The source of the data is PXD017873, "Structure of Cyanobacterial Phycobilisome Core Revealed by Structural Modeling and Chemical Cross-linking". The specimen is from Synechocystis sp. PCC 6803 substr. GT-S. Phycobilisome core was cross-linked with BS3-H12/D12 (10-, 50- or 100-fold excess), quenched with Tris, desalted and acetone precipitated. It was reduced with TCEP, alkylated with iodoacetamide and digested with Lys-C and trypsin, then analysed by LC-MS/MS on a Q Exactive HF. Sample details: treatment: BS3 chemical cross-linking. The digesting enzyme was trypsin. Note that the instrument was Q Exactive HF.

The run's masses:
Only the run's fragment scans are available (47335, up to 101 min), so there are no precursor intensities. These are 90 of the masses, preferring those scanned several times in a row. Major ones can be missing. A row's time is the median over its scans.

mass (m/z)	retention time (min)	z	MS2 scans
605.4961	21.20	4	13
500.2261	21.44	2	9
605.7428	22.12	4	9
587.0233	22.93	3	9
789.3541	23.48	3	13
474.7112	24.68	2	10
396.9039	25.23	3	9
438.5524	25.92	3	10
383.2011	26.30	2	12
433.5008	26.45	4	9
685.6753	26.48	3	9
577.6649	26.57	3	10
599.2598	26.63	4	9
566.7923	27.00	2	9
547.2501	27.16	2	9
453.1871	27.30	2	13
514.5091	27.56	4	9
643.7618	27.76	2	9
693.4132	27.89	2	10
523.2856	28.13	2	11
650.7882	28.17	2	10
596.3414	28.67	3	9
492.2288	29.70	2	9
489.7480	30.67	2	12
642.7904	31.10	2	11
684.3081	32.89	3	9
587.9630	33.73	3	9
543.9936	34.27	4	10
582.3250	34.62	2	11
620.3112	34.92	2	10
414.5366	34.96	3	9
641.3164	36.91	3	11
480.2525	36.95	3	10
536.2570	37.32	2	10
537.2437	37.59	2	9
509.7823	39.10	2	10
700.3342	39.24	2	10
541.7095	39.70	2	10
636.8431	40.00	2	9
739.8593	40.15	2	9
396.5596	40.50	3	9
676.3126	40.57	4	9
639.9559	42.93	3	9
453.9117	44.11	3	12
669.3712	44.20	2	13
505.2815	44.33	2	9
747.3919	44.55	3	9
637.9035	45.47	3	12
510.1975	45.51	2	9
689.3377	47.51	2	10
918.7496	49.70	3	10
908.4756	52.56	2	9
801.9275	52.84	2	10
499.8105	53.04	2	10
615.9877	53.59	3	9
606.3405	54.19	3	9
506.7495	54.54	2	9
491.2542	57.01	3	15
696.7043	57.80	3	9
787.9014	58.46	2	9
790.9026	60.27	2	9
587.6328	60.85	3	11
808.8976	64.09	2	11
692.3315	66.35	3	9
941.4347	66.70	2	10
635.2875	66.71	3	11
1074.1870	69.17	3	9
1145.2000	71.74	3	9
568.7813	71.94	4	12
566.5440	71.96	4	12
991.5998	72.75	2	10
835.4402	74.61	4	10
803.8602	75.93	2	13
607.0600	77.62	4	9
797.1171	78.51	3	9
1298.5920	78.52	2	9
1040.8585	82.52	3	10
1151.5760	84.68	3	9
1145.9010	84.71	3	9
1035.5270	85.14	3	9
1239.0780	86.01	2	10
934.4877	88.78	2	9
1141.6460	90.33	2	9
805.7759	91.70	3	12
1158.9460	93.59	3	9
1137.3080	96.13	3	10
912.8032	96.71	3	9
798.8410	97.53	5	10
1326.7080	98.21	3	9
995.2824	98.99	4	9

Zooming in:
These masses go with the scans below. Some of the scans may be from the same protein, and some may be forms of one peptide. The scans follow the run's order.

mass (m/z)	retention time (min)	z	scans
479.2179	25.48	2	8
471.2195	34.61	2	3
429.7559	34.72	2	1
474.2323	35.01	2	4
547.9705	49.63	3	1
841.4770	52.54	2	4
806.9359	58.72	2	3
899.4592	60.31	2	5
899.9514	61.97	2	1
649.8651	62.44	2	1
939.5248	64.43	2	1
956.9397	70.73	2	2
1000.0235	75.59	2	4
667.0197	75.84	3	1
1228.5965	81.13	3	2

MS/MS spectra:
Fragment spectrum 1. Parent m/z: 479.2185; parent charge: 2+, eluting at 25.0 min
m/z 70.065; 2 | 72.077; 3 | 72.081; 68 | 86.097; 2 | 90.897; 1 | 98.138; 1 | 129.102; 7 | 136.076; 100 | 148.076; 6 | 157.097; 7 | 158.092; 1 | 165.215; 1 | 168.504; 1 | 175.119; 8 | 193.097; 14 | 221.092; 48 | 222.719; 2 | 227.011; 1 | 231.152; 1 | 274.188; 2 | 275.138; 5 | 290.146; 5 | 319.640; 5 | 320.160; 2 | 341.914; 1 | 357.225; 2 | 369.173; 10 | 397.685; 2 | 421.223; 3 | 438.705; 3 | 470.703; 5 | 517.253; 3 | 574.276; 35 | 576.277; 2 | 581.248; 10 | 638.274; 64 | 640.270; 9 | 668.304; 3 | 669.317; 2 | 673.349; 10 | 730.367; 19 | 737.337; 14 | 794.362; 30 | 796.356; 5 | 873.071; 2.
Likeliest peptide: YGVGC(+57.02)M(+15.99)VR (prob. 99%)
Protein: Sll1762 protein (sll1762, P73643)
Marked peaks:
Imm-V	72.081
internal-GV-28	129.102
Imm-Y	136.076
internal-GV	157.097
y1-17	158.092
y1	175.119
a2	193.097
b2	221.092
y2	274.188
y5^2	319.640
b3	320.160
y3-64	357.225
y6^2	369.173
y7^2	397.685
y3	421.223
prec-17^2	470.703
y4-64	517.253
y5-64	574.276
y4	581.248
y5	638.274
y7-64	730.367
y6	737.337
y7	794.362

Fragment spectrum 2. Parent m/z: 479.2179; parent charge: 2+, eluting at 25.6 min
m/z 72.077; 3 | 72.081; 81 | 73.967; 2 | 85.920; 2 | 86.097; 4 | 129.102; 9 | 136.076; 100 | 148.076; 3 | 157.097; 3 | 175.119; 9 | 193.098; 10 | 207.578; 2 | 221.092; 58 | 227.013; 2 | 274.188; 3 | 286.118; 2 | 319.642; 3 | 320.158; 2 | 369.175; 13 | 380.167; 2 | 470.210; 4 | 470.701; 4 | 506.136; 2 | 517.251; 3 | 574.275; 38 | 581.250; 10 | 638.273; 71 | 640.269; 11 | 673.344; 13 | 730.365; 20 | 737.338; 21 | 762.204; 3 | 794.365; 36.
The same precursor as scan 1. The peaks in common include that scan's y1, y2, y4, y5, y5^2, y6, y6^2 and y7.
Likeliest peptide: YGVGC(+57.02)M(+15.99)VR (prob. 99%)
Protein: Sll1762 protein (sll1762, P73643)
Marked peaks:
Imm-V	72.081
internal-GV-28	129.102
Imm-Y	136.076
internal-GV	157.097
y1	175.119
a2	193.098
b2	221.092
y2	274.188
y5^2	319.642
b3	320.158
y6^2	369.175
prec-18^2	470.210
prec-17^2	470.701
y4-64	517.251
y5-64	574.275
y4	581.250
y5	638.273
y6-64	673.344
y7-64	730.365
y6	737.338
y7	794.365

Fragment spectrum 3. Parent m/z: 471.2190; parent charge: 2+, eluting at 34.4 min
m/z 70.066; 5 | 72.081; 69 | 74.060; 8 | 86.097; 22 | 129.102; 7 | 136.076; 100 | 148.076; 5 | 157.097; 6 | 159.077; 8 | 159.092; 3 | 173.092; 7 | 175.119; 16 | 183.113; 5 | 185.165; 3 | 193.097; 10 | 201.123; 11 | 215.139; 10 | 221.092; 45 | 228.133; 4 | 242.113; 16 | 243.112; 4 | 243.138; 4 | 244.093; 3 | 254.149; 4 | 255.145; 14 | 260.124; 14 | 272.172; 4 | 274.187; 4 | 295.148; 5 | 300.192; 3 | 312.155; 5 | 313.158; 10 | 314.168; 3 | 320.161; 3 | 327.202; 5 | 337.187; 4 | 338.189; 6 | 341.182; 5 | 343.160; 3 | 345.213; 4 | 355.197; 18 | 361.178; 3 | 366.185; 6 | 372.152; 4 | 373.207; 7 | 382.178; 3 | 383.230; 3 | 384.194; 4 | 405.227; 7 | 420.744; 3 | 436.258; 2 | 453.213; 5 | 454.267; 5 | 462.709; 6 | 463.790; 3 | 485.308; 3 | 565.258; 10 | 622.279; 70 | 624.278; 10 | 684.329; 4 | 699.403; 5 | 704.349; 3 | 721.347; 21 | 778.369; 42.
Against scan 2, this peptide measures about 16.00 Da lighter. The peaks in common include scan 2's b2, b3, y1 and y2. Shifted by that mass, divided by the ion's charge: that scan's y4 to 565.258, y5 to 622.279, y6 to 721.347, y6^2 to 361.178, y7 to 778.369.
Likeliest peptide: YGVGC(+57.02)MVR (prob. 99%)
Protein: Sll1762 protein (sll1762, P73643)
Marked peaks:
Imm-V	72.081
internal-GV-28	129.102
Imm-Y	136.076
internal-GV	157.097
y1	175.119
a2	193.097
b2	221.092
y2	274.187
b3	320.161
y6^2	361.178
y3	405.227
prec-17^2	462.709
y4	565.258
y5	622.279
y6	721.347
y7	778.369

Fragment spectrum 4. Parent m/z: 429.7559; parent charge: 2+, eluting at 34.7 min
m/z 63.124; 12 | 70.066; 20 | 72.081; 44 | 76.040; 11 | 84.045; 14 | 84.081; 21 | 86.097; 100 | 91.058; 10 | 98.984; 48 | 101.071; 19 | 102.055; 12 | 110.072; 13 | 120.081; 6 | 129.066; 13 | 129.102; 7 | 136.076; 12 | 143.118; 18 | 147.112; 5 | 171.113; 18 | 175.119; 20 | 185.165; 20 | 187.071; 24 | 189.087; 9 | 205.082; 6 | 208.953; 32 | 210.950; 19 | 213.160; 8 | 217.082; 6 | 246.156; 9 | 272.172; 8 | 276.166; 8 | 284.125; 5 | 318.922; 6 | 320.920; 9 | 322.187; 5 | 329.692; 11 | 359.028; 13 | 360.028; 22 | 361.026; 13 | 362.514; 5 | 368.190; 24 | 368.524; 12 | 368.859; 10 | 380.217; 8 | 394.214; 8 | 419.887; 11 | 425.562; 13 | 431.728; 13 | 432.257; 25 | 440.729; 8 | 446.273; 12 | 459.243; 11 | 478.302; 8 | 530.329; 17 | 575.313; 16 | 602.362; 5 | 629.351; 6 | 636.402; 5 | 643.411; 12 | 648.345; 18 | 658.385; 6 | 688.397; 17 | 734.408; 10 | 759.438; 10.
Likeliest peptide: VALETIGR (prob. 98%)
Protein: Large ribosomal subunit protein bL9 (rplI, P42352)
Marked peaks:
Imm-V	72.081
Imm-E-18	84.045
Imm-L/I	86.097
Imm-E	102.055
a2	143.118
b2	171.113
y1	175.119
y7^2	380.217
y4	446.273
y5	575.313
y6	688.397
y7	759.438

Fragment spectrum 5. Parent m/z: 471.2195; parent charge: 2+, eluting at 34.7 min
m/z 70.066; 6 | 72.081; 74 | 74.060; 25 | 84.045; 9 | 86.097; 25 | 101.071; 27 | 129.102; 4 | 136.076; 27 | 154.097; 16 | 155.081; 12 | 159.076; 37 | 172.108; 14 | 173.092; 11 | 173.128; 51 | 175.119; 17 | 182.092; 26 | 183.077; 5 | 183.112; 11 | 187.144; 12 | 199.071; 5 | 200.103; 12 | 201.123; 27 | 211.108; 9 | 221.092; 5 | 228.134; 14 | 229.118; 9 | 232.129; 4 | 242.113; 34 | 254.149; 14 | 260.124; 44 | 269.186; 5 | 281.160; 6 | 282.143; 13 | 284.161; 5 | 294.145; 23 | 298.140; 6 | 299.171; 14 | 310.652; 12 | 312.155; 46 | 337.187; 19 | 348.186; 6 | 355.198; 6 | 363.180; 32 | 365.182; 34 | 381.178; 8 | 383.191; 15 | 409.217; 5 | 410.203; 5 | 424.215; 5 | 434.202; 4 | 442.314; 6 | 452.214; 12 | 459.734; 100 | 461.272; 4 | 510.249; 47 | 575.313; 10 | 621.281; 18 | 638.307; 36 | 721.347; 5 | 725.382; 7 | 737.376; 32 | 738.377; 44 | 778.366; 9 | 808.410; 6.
Same precursor as scan 3 and at about the same time. Shared peaks include scan 3's b2, y1, y6 and y7.
Likeliest peptide: YGVGC(+57.02)MVR (prob. 90%)
Protein: Sll1762 protein (sll1762, P73643)
Marked peaks:
Imm-V	72.081
Imm-Y	136.076
y1	175.119
b2	221.092
y7-17^2	381.178
y6	721.347
y7	778.366

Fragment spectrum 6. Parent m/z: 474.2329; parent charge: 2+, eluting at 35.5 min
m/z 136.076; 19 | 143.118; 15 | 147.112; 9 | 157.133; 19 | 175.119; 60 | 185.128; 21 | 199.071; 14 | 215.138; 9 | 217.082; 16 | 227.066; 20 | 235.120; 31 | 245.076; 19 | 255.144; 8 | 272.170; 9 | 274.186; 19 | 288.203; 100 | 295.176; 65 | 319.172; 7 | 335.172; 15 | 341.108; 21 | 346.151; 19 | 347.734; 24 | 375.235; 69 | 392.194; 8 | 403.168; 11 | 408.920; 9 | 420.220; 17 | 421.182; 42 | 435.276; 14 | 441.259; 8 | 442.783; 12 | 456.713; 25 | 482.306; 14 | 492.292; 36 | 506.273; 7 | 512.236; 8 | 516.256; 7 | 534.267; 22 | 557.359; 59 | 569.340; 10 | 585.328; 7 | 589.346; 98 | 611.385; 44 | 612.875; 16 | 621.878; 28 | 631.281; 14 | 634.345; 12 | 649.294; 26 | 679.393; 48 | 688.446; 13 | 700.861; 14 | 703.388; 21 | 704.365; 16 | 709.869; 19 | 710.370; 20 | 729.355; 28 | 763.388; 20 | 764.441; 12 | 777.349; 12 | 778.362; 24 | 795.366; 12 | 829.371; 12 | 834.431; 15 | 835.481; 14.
Likeliest peptide: EDNPGFLR (prob. 99%)
Protein: Sll1762 protein (sll1762, P73643)
Marked peaks:
y1	175.119
a2	217.082
b2-18	227.066
b2	245.076
y2	288.203
y5^2	295.176
b3-18	341.108
y3	435.276
y4	492.292
y5	589.346
y6	703.388

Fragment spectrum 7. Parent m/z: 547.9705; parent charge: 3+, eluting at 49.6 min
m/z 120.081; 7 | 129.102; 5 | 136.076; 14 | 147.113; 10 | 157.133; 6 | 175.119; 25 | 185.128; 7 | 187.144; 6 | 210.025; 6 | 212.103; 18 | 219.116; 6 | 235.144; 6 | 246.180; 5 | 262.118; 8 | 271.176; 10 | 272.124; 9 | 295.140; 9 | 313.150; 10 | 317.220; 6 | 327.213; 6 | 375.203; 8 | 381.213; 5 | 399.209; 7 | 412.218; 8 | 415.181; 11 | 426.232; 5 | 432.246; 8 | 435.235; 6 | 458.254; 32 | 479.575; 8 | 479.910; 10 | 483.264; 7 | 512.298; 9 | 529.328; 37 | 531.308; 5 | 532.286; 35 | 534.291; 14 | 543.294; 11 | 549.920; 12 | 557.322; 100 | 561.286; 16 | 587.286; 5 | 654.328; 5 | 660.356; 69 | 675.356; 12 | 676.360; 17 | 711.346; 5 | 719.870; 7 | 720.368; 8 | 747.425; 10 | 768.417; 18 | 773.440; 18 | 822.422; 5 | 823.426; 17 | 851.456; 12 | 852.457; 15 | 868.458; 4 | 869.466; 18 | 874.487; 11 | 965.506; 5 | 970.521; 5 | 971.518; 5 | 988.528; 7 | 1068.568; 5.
Likeliest peptide: RVAMVPNTIVEDAVK (prob. 99%)
Protein: Sll1762 protein (sll1762, P73643)
Marked peaks:
b2-17^2	120.081
y1-18	129.102
y1	147.113
internal-PN	212.103
y2	246.180
internal-PNT-18	295.140
internal-PNT	313.150
y3	317.220
b3	327.213
internal-VPNT	412.218
internal-VEDA	415.181
b8-18^2	426.232
y4	432.246
b8^2	435.235
b4	458.254
b9-17^2	483.264
a5	529.328
y10-18^2	534.291
y10^2	543.294
b5	557.322
y5	561.286
y6	660.356
b7	768.417
y7	773.440
b8-18	851.456
b8	869.466
y8	874.487
y9-18	970.521
y9-18 13C	971.518
y9	988.528

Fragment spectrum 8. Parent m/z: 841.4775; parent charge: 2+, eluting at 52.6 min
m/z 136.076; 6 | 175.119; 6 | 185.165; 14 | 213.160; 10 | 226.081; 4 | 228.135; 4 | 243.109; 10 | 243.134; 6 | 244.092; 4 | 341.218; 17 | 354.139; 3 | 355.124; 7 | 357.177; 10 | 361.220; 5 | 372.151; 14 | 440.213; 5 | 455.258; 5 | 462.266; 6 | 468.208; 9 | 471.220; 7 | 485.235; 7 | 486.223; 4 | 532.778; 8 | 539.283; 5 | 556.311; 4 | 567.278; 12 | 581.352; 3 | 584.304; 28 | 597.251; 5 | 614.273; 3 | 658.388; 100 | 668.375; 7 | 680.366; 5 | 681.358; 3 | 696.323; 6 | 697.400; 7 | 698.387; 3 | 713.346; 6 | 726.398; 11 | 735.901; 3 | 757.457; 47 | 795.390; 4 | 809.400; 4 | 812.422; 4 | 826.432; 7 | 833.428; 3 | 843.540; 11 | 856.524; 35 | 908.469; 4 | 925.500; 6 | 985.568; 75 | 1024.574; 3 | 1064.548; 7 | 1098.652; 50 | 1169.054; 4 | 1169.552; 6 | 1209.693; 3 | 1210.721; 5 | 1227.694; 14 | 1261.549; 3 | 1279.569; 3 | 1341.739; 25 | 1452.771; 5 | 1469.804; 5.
Likeliest peptide: IVQNEIEVVPVTSVR (prob. 99%)
Protein: Sll1762 protein (sll1762, P73643)
Marked peaks:
y1	175.119
a2	185.165
b2	213.160
internal-NE-18	226.081
internal-VQ	228.135
internal-QN	243.109
internal-EI	243.134
internal-NE	244.092
b3	341.218
internal-QNE-18	354.139
internal-NEI	357.177
y3	361.220
internal-QNE	372.151
b4	455.258
y4	462.266
internal-VQNE	471.220
internal-QNEI	485.235
internal-NEIE	486.223
a5	556.311
b5-17	567.278
b5	584.304
y6	658.388
b6-17	680.366
y13-18^2	726.398
y7	757.457
b7-17	809.400
b7	826.432
y8	856.524
b8-17	908.469
b8	925.500
y9	985.568
b9	1024.574
y10	1098.652
y11-18	1209.693
y11	1227.694
y12	1341.739
y13-17	1452.771
y13	1469.804

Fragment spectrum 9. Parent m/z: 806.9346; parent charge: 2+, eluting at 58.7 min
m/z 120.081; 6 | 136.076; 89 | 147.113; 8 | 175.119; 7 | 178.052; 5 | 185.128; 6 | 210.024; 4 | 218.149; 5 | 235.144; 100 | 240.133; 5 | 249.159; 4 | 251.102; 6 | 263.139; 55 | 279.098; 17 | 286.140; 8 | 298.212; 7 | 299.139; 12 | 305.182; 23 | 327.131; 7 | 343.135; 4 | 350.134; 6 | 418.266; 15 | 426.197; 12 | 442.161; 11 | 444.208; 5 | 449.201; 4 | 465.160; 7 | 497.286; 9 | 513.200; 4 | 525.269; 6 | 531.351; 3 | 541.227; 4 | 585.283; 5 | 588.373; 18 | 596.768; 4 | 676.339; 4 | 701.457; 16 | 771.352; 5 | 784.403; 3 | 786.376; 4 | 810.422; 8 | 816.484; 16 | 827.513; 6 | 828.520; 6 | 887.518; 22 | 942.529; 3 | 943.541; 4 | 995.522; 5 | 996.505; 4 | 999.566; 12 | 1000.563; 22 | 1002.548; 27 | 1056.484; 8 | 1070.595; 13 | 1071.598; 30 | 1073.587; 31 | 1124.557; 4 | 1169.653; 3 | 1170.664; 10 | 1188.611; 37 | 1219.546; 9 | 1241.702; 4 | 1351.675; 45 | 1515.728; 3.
Likeliest peptide: GTVDAVAGDGIQLAGLR (prob. 90%)
Protein: Sll1762 protein (sll1762, P73643)
Marked peaks:
y1	175.119
b3-18	240.133
b5-18	426.197
b5	444.208
b6-18	525.269
b9	786.376
y8	827.513
y8 13C	828.520
y9	942.529
y10	999.566
y11	1070.595
y12	1169.653

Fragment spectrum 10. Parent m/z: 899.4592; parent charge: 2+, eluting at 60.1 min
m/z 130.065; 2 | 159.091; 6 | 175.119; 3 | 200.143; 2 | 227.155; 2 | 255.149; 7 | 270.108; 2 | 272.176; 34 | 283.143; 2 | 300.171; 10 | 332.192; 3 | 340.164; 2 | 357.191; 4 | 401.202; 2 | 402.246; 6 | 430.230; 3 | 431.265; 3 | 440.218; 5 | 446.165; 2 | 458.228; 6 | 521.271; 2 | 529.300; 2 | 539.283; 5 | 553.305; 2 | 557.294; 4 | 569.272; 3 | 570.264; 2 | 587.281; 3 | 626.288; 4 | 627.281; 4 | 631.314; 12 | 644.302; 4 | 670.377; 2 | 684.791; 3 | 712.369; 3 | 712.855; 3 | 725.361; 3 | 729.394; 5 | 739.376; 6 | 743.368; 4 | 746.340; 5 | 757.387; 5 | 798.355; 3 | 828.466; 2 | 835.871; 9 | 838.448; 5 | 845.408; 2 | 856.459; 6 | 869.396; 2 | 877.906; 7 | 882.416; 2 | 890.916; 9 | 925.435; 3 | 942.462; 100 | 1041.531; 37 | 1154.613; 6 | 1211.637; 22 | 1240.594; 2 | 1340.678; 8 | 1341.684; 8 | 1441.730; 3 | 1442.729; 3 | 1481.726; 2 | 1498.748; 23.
Likeliest peptide: WIGTEGIVPVDNDNLR (prob. 99%)
Protein: Sll1762 protein (sll1762, P73643)
Marked peaks:
Imm-W	159.091
y1	175.119
a2	272.176
b2	300.171
b3	357.191
internal-IGTE	401.202
y3	402.246
y9^2	521.271
b5-18	569.272
b5	587.281
b6-18	626.288
y5	631.314
b6	644.302
y13-17^2	712.855
a7	729.394
b7-18	739.376
y6	746.340
b7	757.387
a8	828.466
b8-18	838.448
y7	845.408
b8	856.459
y8-17	925.435
y8	942.462
y9	1041.531
y10	1154.613
y11	1211.637
y12	1340.678
y12 13C	1341.684
y13	1441.730
y13 13C	1442.729
y14-17	1481.726
y14	1498.748

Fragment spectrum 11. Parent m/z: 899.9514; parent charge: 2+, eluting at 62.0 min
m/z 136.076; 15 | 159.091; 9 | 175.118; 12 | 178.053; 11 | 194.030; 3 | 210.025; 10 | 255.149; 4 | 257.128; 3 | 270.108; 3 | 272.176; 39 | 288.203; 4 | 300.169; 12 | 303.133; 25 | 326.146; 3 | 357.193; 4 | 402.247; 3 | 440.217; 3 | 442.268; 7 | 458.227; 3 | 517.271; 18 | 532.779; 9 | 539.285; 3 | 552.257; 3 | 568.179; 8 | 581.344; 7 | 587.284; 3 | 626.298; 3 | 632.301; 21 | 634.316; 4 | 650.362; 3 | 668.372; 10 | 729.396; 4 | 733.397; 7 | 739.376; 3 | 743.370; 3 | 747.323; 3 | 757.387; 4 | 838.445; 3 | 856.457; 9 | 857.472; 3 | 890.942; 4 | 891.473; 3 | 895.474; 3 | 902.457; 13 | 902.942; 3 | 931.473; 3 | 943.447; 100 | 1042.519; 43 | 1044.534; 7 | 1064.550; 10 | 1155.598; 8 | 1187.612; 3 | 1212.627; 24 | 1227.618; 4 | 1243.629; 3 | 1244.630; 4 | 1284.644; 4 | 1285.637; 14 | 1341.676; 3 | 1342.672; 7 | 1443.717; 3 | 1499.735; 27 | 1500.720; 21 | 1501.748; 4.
Against scan 10, this peptide measures about 0.98 Da heavier. Recurring here: that scan's b2, b3, b5, b7, b8, y1 and y3. Shifted by that mass: that scan's y5 to 632.301, y6 to 747.323, y8 to 943.447, y9 to 1042.519, y10 to 1155.598.
Likeliest peptide: WIGTEGIVPVDN(+0.98)DNLR (prob. 98%)
Protein: Sll1762 protein (sll1762, P73643)
Marked peaks:
Imm-W	159.091
y1	175.118
a2	272.176
y2	288.203
b2	300.169
b3	357.193
y3	402.247
y4	517.271
b5	587.284
b6-18	626.298
y5	632.301
a7	729.396
b7-18	739.376
y6	747.323
b7	757.387
b8-18	838.445
b8	856.457
prec-18^2	890.942
y8	943.447
y9	1042.519
y10	1155.598
y11	1212.627
y12	1341.676
y14	1499.735

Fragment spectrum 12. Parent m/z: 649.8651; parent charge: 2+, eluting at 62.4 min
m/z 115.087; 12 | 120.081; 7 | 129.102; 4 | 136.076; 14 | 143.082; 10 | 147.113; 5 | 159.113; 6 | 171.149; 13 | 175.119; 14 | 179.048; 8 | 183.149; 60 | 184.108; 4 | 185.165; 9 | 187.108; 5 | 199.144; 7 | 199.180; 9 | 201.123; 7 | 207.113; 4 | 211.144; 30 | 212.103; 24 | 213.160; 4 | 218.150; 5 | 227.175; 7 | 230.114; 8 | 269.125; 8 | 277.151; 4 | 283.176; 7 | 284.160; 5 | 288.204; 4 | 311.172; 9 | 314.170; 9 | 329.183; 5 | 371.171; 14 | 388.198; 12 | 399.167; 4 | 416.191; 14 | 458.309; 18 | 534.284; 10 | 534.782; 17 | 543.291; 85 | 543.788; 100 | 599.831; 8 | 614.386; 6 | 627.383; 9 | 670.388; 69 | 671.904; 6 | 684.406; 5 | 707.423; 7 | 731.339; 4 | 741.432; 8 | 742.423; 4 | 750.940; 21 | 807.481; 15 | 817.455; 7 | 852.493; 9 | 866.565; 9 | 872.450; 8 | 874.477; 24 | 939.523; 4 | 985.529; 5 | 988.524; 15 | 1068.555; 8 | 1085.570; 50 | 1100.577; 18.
Likeliest peptide: VVDLMNPEILR (prob. 90%)
Protein: Adenylosuccinate synthetase (purA, P73290)
Marked peaks:
a2	171.149
y1	175.119
b2	199.144
y2	288.204
b3	314.170
y5	627.383
y6	741.432
y9	1100.577

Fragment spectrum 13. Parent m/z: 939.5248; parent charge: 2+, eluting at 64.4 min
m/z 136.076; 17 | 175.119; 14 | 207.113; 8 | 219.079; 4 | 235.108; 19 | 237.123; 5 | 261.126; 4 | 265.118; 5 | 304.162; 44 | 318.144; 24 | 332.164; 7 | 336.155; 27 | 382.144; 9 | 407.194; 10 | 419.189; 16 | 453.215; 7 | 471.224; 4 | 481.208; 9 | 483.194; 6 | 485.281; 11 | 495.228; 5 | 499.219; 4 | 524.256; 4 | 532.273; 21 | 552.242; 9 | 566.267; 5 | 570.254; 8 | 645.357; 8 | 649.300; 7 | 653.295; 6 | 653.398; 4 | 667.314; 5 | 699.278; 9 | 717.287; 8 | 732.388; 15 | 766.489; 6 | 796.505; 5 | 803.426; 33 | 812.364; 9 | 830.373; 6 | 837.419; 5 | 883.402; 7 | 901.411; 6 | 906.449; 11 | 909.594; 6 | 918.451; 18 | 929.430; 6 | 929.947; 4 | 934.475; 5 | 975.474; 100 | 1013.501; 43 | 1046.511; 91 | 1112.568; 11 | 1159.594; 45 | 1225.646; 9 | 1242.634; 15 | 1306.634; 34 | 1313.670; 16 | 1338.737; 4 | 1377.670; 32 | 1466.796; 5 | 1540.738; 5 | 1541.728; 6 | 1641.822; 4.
Likeliest peptide: AVAGIQLLVPNDTPINSR (prob. 85%)
Protein: Sll1762 protein (sll1762, P73643)
Marked peaks:
y1	175.119
b7	653.398
b8	766.489
y9	1013.501
y10	1112.568
y11	1225.646
y12	1338.737
y13	1466.796

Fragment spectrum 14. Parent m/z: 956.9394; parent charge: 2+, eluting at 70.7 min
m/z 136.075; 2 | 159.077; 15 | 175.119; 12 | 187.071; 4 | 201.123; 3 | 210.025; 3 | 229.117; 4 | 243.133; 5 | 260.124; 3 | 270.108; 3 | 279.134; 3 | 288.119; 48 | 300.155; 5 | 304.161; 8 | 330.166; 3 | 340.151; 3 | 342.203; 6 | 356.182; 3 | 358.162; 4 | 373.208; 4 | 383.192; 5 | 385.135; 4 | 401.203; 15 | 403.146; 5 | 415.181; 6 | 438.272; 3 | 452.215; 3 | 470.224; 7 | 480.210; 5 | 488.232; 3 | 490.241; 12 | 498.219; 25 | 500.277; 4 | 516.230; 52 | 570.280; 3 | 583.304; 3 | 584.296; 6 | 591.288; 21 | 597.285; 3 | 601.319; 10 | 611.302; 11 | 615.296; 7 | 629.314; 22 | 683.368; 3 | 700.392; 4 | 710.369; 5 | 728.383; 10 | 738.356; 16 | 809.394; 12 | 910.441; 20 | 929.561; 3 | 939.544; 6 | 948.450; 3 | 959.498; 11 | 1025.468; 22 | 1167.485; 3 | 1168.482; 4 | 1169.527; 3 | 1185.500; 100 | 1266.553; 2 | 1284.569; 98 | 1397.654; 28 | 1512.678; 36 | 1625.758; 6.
Likeliest peptide: TGELDIVC(+57.02)DTAFTWER (prob. 99%)
Protein: Sll1762 protein (sll1762, P73643)
Marked peaks:
b2	159.077
y1	175.119
internal-GE	187.071
internal-LD-28	201.123
internal-LD	229.117
internal-EL	243.133
a3	260.124
b3-18	270.108
b3	288.119
internal-GEL	300.155
y2	304.161
internal-ELD-18	340.151
internal-LDI	342.203
internal-ELD	358.162
a4	373.208
b4-18	383.192
b4	401.203
internal-GELD	415.181
a5	488.232
y3	490.241
b5-18	498.219
b5	516.230
y4	591.288
a6	601.319
b6-18	611.302
b6	629.314
a7	700.392
b7-18	710.369
b7	728.383
y5	738.356
y6	809.394
y7	910.441
y8	1025.468
y9-18	1167.485
y9-17	1168.482
y9	1185.500
y10-18	1266.553
y10	1284.569
y11	1397.654
y12	1512.678
y13	1625.758

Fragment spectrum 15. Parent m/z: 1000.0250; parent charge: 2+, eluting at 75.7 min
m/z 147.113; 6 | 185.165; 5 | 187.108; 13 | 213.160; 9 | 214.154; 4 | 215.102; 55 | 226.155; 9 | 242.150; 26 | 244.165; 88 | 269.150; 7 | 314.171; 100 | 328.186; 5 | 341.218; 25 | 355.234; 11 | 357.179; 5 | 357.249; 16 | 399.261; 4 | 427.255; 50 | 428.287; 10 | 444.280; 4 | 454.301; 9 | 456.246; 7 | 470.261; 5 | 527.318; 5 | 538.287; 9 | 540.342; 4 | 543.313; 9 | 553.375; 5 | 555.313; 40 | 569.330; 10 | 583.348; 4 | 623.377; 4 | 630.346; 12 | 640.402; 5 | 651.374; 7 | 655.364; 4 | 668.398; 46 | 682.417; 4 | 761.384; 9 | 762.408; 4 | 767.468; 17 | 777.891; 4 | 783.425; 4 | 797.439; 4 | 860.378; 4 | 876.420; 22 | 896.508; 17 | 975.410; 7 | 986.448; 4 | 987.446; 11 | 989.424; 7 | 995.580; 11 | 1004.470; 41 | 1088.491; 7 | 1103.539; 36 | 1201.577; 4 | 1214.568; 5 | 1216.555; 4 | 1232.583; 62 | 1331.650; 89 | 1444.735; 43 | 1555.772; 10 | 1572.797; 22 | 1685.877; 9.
Likeliest peptide: DVVLQIVEVQDMSDALPK (prob. 99%)
Protein: Sll1762 protein (sll1762, P73643)
Marked peaks:
y1	147.113
internal-VL-28	185.165
a2	187.108
internal-VL	213.160
internal-LQ-28	214.154
b2	215.102
y2-18	226.155
internal-LQ	242.150
y2	244.165
b3	314.171
internal-VEV	328.186
internal-VLQ	341.218
internal-LQI	355.234
internal-EVQ	357.179
y3	357.249
a4	399.261
b4	427.255
y4	428.287
internal-VLQI	454.301
internal-VEVQ	456.246
internal-QIVE	470.261
a5	527.318
b5-17	538.287
y5	543.313
b5	555.313
y6	630.346
a6	640.402
b6-17	651.374
b6	668.398
y7	761.384
b7	767.468
y14-18^2	777.891
y8	876.420
b8	896.508
y9-17	987.446
b9	995.580
y9	1004.470
y10	1103.539
y11-18	1214.568
y11	1232.583
y12	1331.650
y13	1444.735
y14-17	1555.772
y14	1572.797
y15	1685.877

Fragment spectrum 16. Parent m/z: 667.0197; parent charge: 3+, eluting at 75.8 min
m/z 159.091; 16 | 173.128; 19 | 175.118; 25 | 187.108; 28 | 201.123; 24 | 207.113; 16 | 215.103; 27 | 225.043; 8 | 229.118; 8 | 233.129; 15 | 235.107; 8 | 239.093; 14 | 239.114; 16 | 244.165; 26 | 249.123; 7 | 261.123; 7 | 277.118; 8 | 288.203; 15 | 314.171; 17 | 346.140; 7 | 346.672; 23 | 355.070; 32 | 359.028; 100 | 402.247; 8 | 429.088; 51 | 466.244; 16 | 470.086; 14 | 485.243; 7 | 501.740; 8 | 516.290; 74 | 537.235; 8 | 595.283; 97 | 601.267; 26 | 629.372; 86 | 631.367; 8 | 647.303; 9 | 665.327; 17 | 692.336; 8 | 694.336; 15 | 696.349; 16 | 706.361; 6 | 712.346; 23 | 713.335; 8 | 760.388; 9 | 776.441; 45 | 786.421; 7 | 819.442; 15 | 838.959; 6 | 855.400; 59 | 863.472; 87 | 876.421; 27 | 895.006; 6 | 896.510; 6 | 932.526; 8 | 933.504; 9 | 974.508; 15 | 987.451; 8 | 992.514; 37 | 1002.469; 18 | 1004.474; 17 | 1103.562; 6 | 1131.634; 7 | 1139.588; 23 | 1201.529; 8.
Same neutral mass as scan 15, at another charge and at about the same time. Recurring here: that scan's b2, b3, b8, y2, y8 and y9.
Likeliest peptide: DVVLQIVEVQDMSDALPK (prob. 90%)
Protein: Sll1762 protein (sll1762, P73643)
Marked peaks:
a2	187.108
b2	215.103
y2	244.165
b3	314.171
y8	876.421
b8	896.510
y17-18^2	933.504
y9-17	987.451
y9	1004.474

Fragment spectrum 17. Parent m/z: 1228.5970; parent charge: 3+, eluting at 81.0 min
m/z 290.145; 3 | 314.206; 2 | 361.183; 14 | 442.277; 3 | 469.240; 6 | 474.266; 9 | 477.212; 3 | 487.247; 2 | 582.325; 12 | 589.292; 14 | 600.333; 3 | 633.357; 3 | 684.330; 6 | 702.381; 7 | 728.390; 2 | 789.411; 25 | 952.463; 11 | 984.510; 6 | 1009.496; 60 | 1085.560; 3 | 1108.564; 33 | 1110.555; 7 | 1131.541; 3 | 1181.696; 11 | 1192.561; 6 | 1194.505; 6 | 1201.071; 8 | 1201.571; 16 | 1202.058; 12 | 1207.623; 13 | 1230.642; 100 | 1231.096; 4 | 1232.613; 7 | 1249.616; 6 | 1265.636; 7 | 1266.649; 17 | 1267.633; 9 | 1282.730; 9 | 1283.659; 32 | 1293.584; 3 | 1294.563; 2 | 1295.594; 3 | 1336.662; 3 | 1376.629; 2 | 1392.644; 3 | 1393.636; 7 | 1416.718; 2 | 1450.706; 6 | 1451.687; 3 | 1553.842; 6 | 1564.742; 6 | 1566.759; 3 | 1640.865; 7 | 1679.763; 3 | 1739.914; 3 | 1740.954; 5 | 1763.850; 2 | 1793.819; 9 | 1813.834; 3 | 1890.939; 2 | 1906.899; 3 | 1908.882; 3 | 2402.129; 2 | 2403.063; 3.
Likeliest peptide: TGNLTIGANLDNVPFSYINDNNEVVGYSIDIADR (prob. 99%)
Protein: Sll1762 protein (sll1762, P73643)
Marked peaks:
y2	290.145
y3	361.183
b5-18	469.240
y4	474.266
b5	487.247
b6-18	582.325
y5	589.292
b6	600.333
y6	702.381
b8	728.390
y7	789.411
y8	952.463
y9	1009.496
y10	1108.564
y21-17^2	1192.561
y21^2	1201.071
y21^2 13C	1201.571
y11	1207.623
b13-18	1265.636
b13-17	1266.649
b13	1283.659
y12	1336.662
y13	1450.706
y14	1564.742
y15	1679.763
y16	1793.819
b18	1890.939
y17	1906.899

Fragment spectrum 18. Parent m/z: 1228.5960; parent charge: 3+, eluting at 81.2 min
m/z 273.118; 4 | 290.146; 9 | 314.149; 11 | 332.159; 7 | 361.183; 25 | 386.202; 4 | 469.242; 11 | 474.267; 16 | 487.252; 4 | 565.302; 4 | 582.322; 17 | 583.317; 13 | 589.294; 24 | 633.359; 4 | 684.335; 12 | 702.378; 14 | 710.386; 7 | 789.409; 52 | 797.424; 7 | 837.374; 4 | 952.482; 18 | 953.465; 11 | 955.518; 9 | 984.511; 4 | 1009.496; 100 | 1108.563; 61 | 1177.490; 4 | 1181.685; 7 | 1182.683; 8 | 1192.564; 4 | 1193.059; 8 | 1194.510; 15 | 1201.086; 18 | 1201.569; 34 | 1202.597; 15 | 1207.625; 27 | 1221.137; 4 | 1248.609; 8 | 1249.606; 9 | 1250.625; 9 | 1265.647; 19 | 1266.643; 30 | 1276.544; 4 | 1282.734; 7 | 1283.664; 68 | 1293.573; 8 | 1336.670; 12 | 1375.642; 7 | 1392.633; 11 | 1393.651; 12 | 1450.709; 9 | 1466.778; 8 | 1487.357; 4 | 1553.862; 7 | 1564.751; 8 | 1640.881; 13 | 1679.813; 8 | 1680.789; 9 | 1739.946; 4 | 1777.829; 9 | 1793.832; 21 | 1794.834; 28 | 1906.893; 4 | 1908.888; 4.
The same precursor as scan 17 and at about the same time. Recurring here: that scan's y10, y11, y12, y13, y14, y16, y17 and y21^2.
Likeliest peptide: TGNLTIGANLDNVPFSYINDNNEVVGYSIDIADR (prob. 99%)
Protein: Sll1762 protein (sll1762, P73643)
Marked peaks:
b3	273.118
y2	290.146
internal-PFS-18	314.149
internal-PFS	332.159
y3	361.183
b4	386.202
b5-18	469.242
y4	474.267
b5	487.252
b6-18	582.322
b6-17	583.317
y5	589.294
y6	702.378
b8-18	710.386
y7	789.409
y8	952.482
b10	955.518
y9	1009.496
y10	1108.563
y21-17^2	1192.564
y21-17^2 13C	1193.059
y21^2	1201.086
y11	1207.625
b13-18	1265.647
b13-17	1266.643
b13	1283.664
y12	1336.670
y13	1450.709
y14	1564.751
y16	1793.832
y16 13C	1794.834
y17	1906.893

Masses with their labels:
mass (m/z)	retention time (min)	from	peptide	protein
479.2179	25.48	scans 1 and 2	YGVGC(+57.02)M(+15.99)VR	Sll1762 protein (P73643)
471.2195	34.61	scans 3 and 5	YGVGC(+57.02)MVR	Sll1762 protein (P73643)
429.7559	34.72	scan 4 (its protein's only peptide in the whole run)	VALETIGR	rplI (rests on one peptide)
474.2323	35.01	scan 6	EDNPGFLR	Sll1762 protein (P73643)
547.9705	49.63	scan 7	RVAMVPNTIVEDAVK	Sll1762 protein (P73643)
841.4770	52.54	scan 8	IVQNEIEVVPVTSVR	Sll1762 protein (P73643)
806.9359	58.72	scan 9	GTVDAVAGDGIQLAGLR	Sll1762 protein (P73643)
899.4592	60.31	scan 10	WIGTEGIVPVDNDNLR	Sll1762 protein (P73643)
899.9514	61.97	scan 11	WIGTEGIVPVDN(+0.98)DNLR	Sll1762 protein (P73643)
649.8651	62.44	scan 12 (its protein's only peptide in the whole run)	VVDLMNPEILR	purA (rests on one peptide)
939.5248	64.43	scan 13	AVAGIQLLVPNDTPINSR	Sll1762 protein (P73643)
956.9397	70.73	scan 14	TGELDIVC(+57.02)DTAFTWER	Sll1762 protein (P73643)
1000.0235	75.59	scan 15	DVVLQIVEVQDMSDALPK	Sll1762 protein (P73643)
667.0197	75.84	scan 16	DVVLQIVEVQDMSDALPK	Sll1762 protein (P73643)
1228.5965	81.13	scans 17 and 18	TGNLTIGANLDNVPFSYINDNNEVVGYSIDIADR	Sll1762 protein (P73643)

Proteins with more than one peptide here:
- Scans 1, 2, 3, 5, 6, 7, 8, 9, 10, 11, 13, 14, 15, 16, 17 and 18: 10 peptides of Sll1762 protein (sll1762, P73643). These scans cover residues 117-150, 162-179, 182-197, 208-225, 232-261, 270-286, 305-320 and 347-362 of its 382 residues.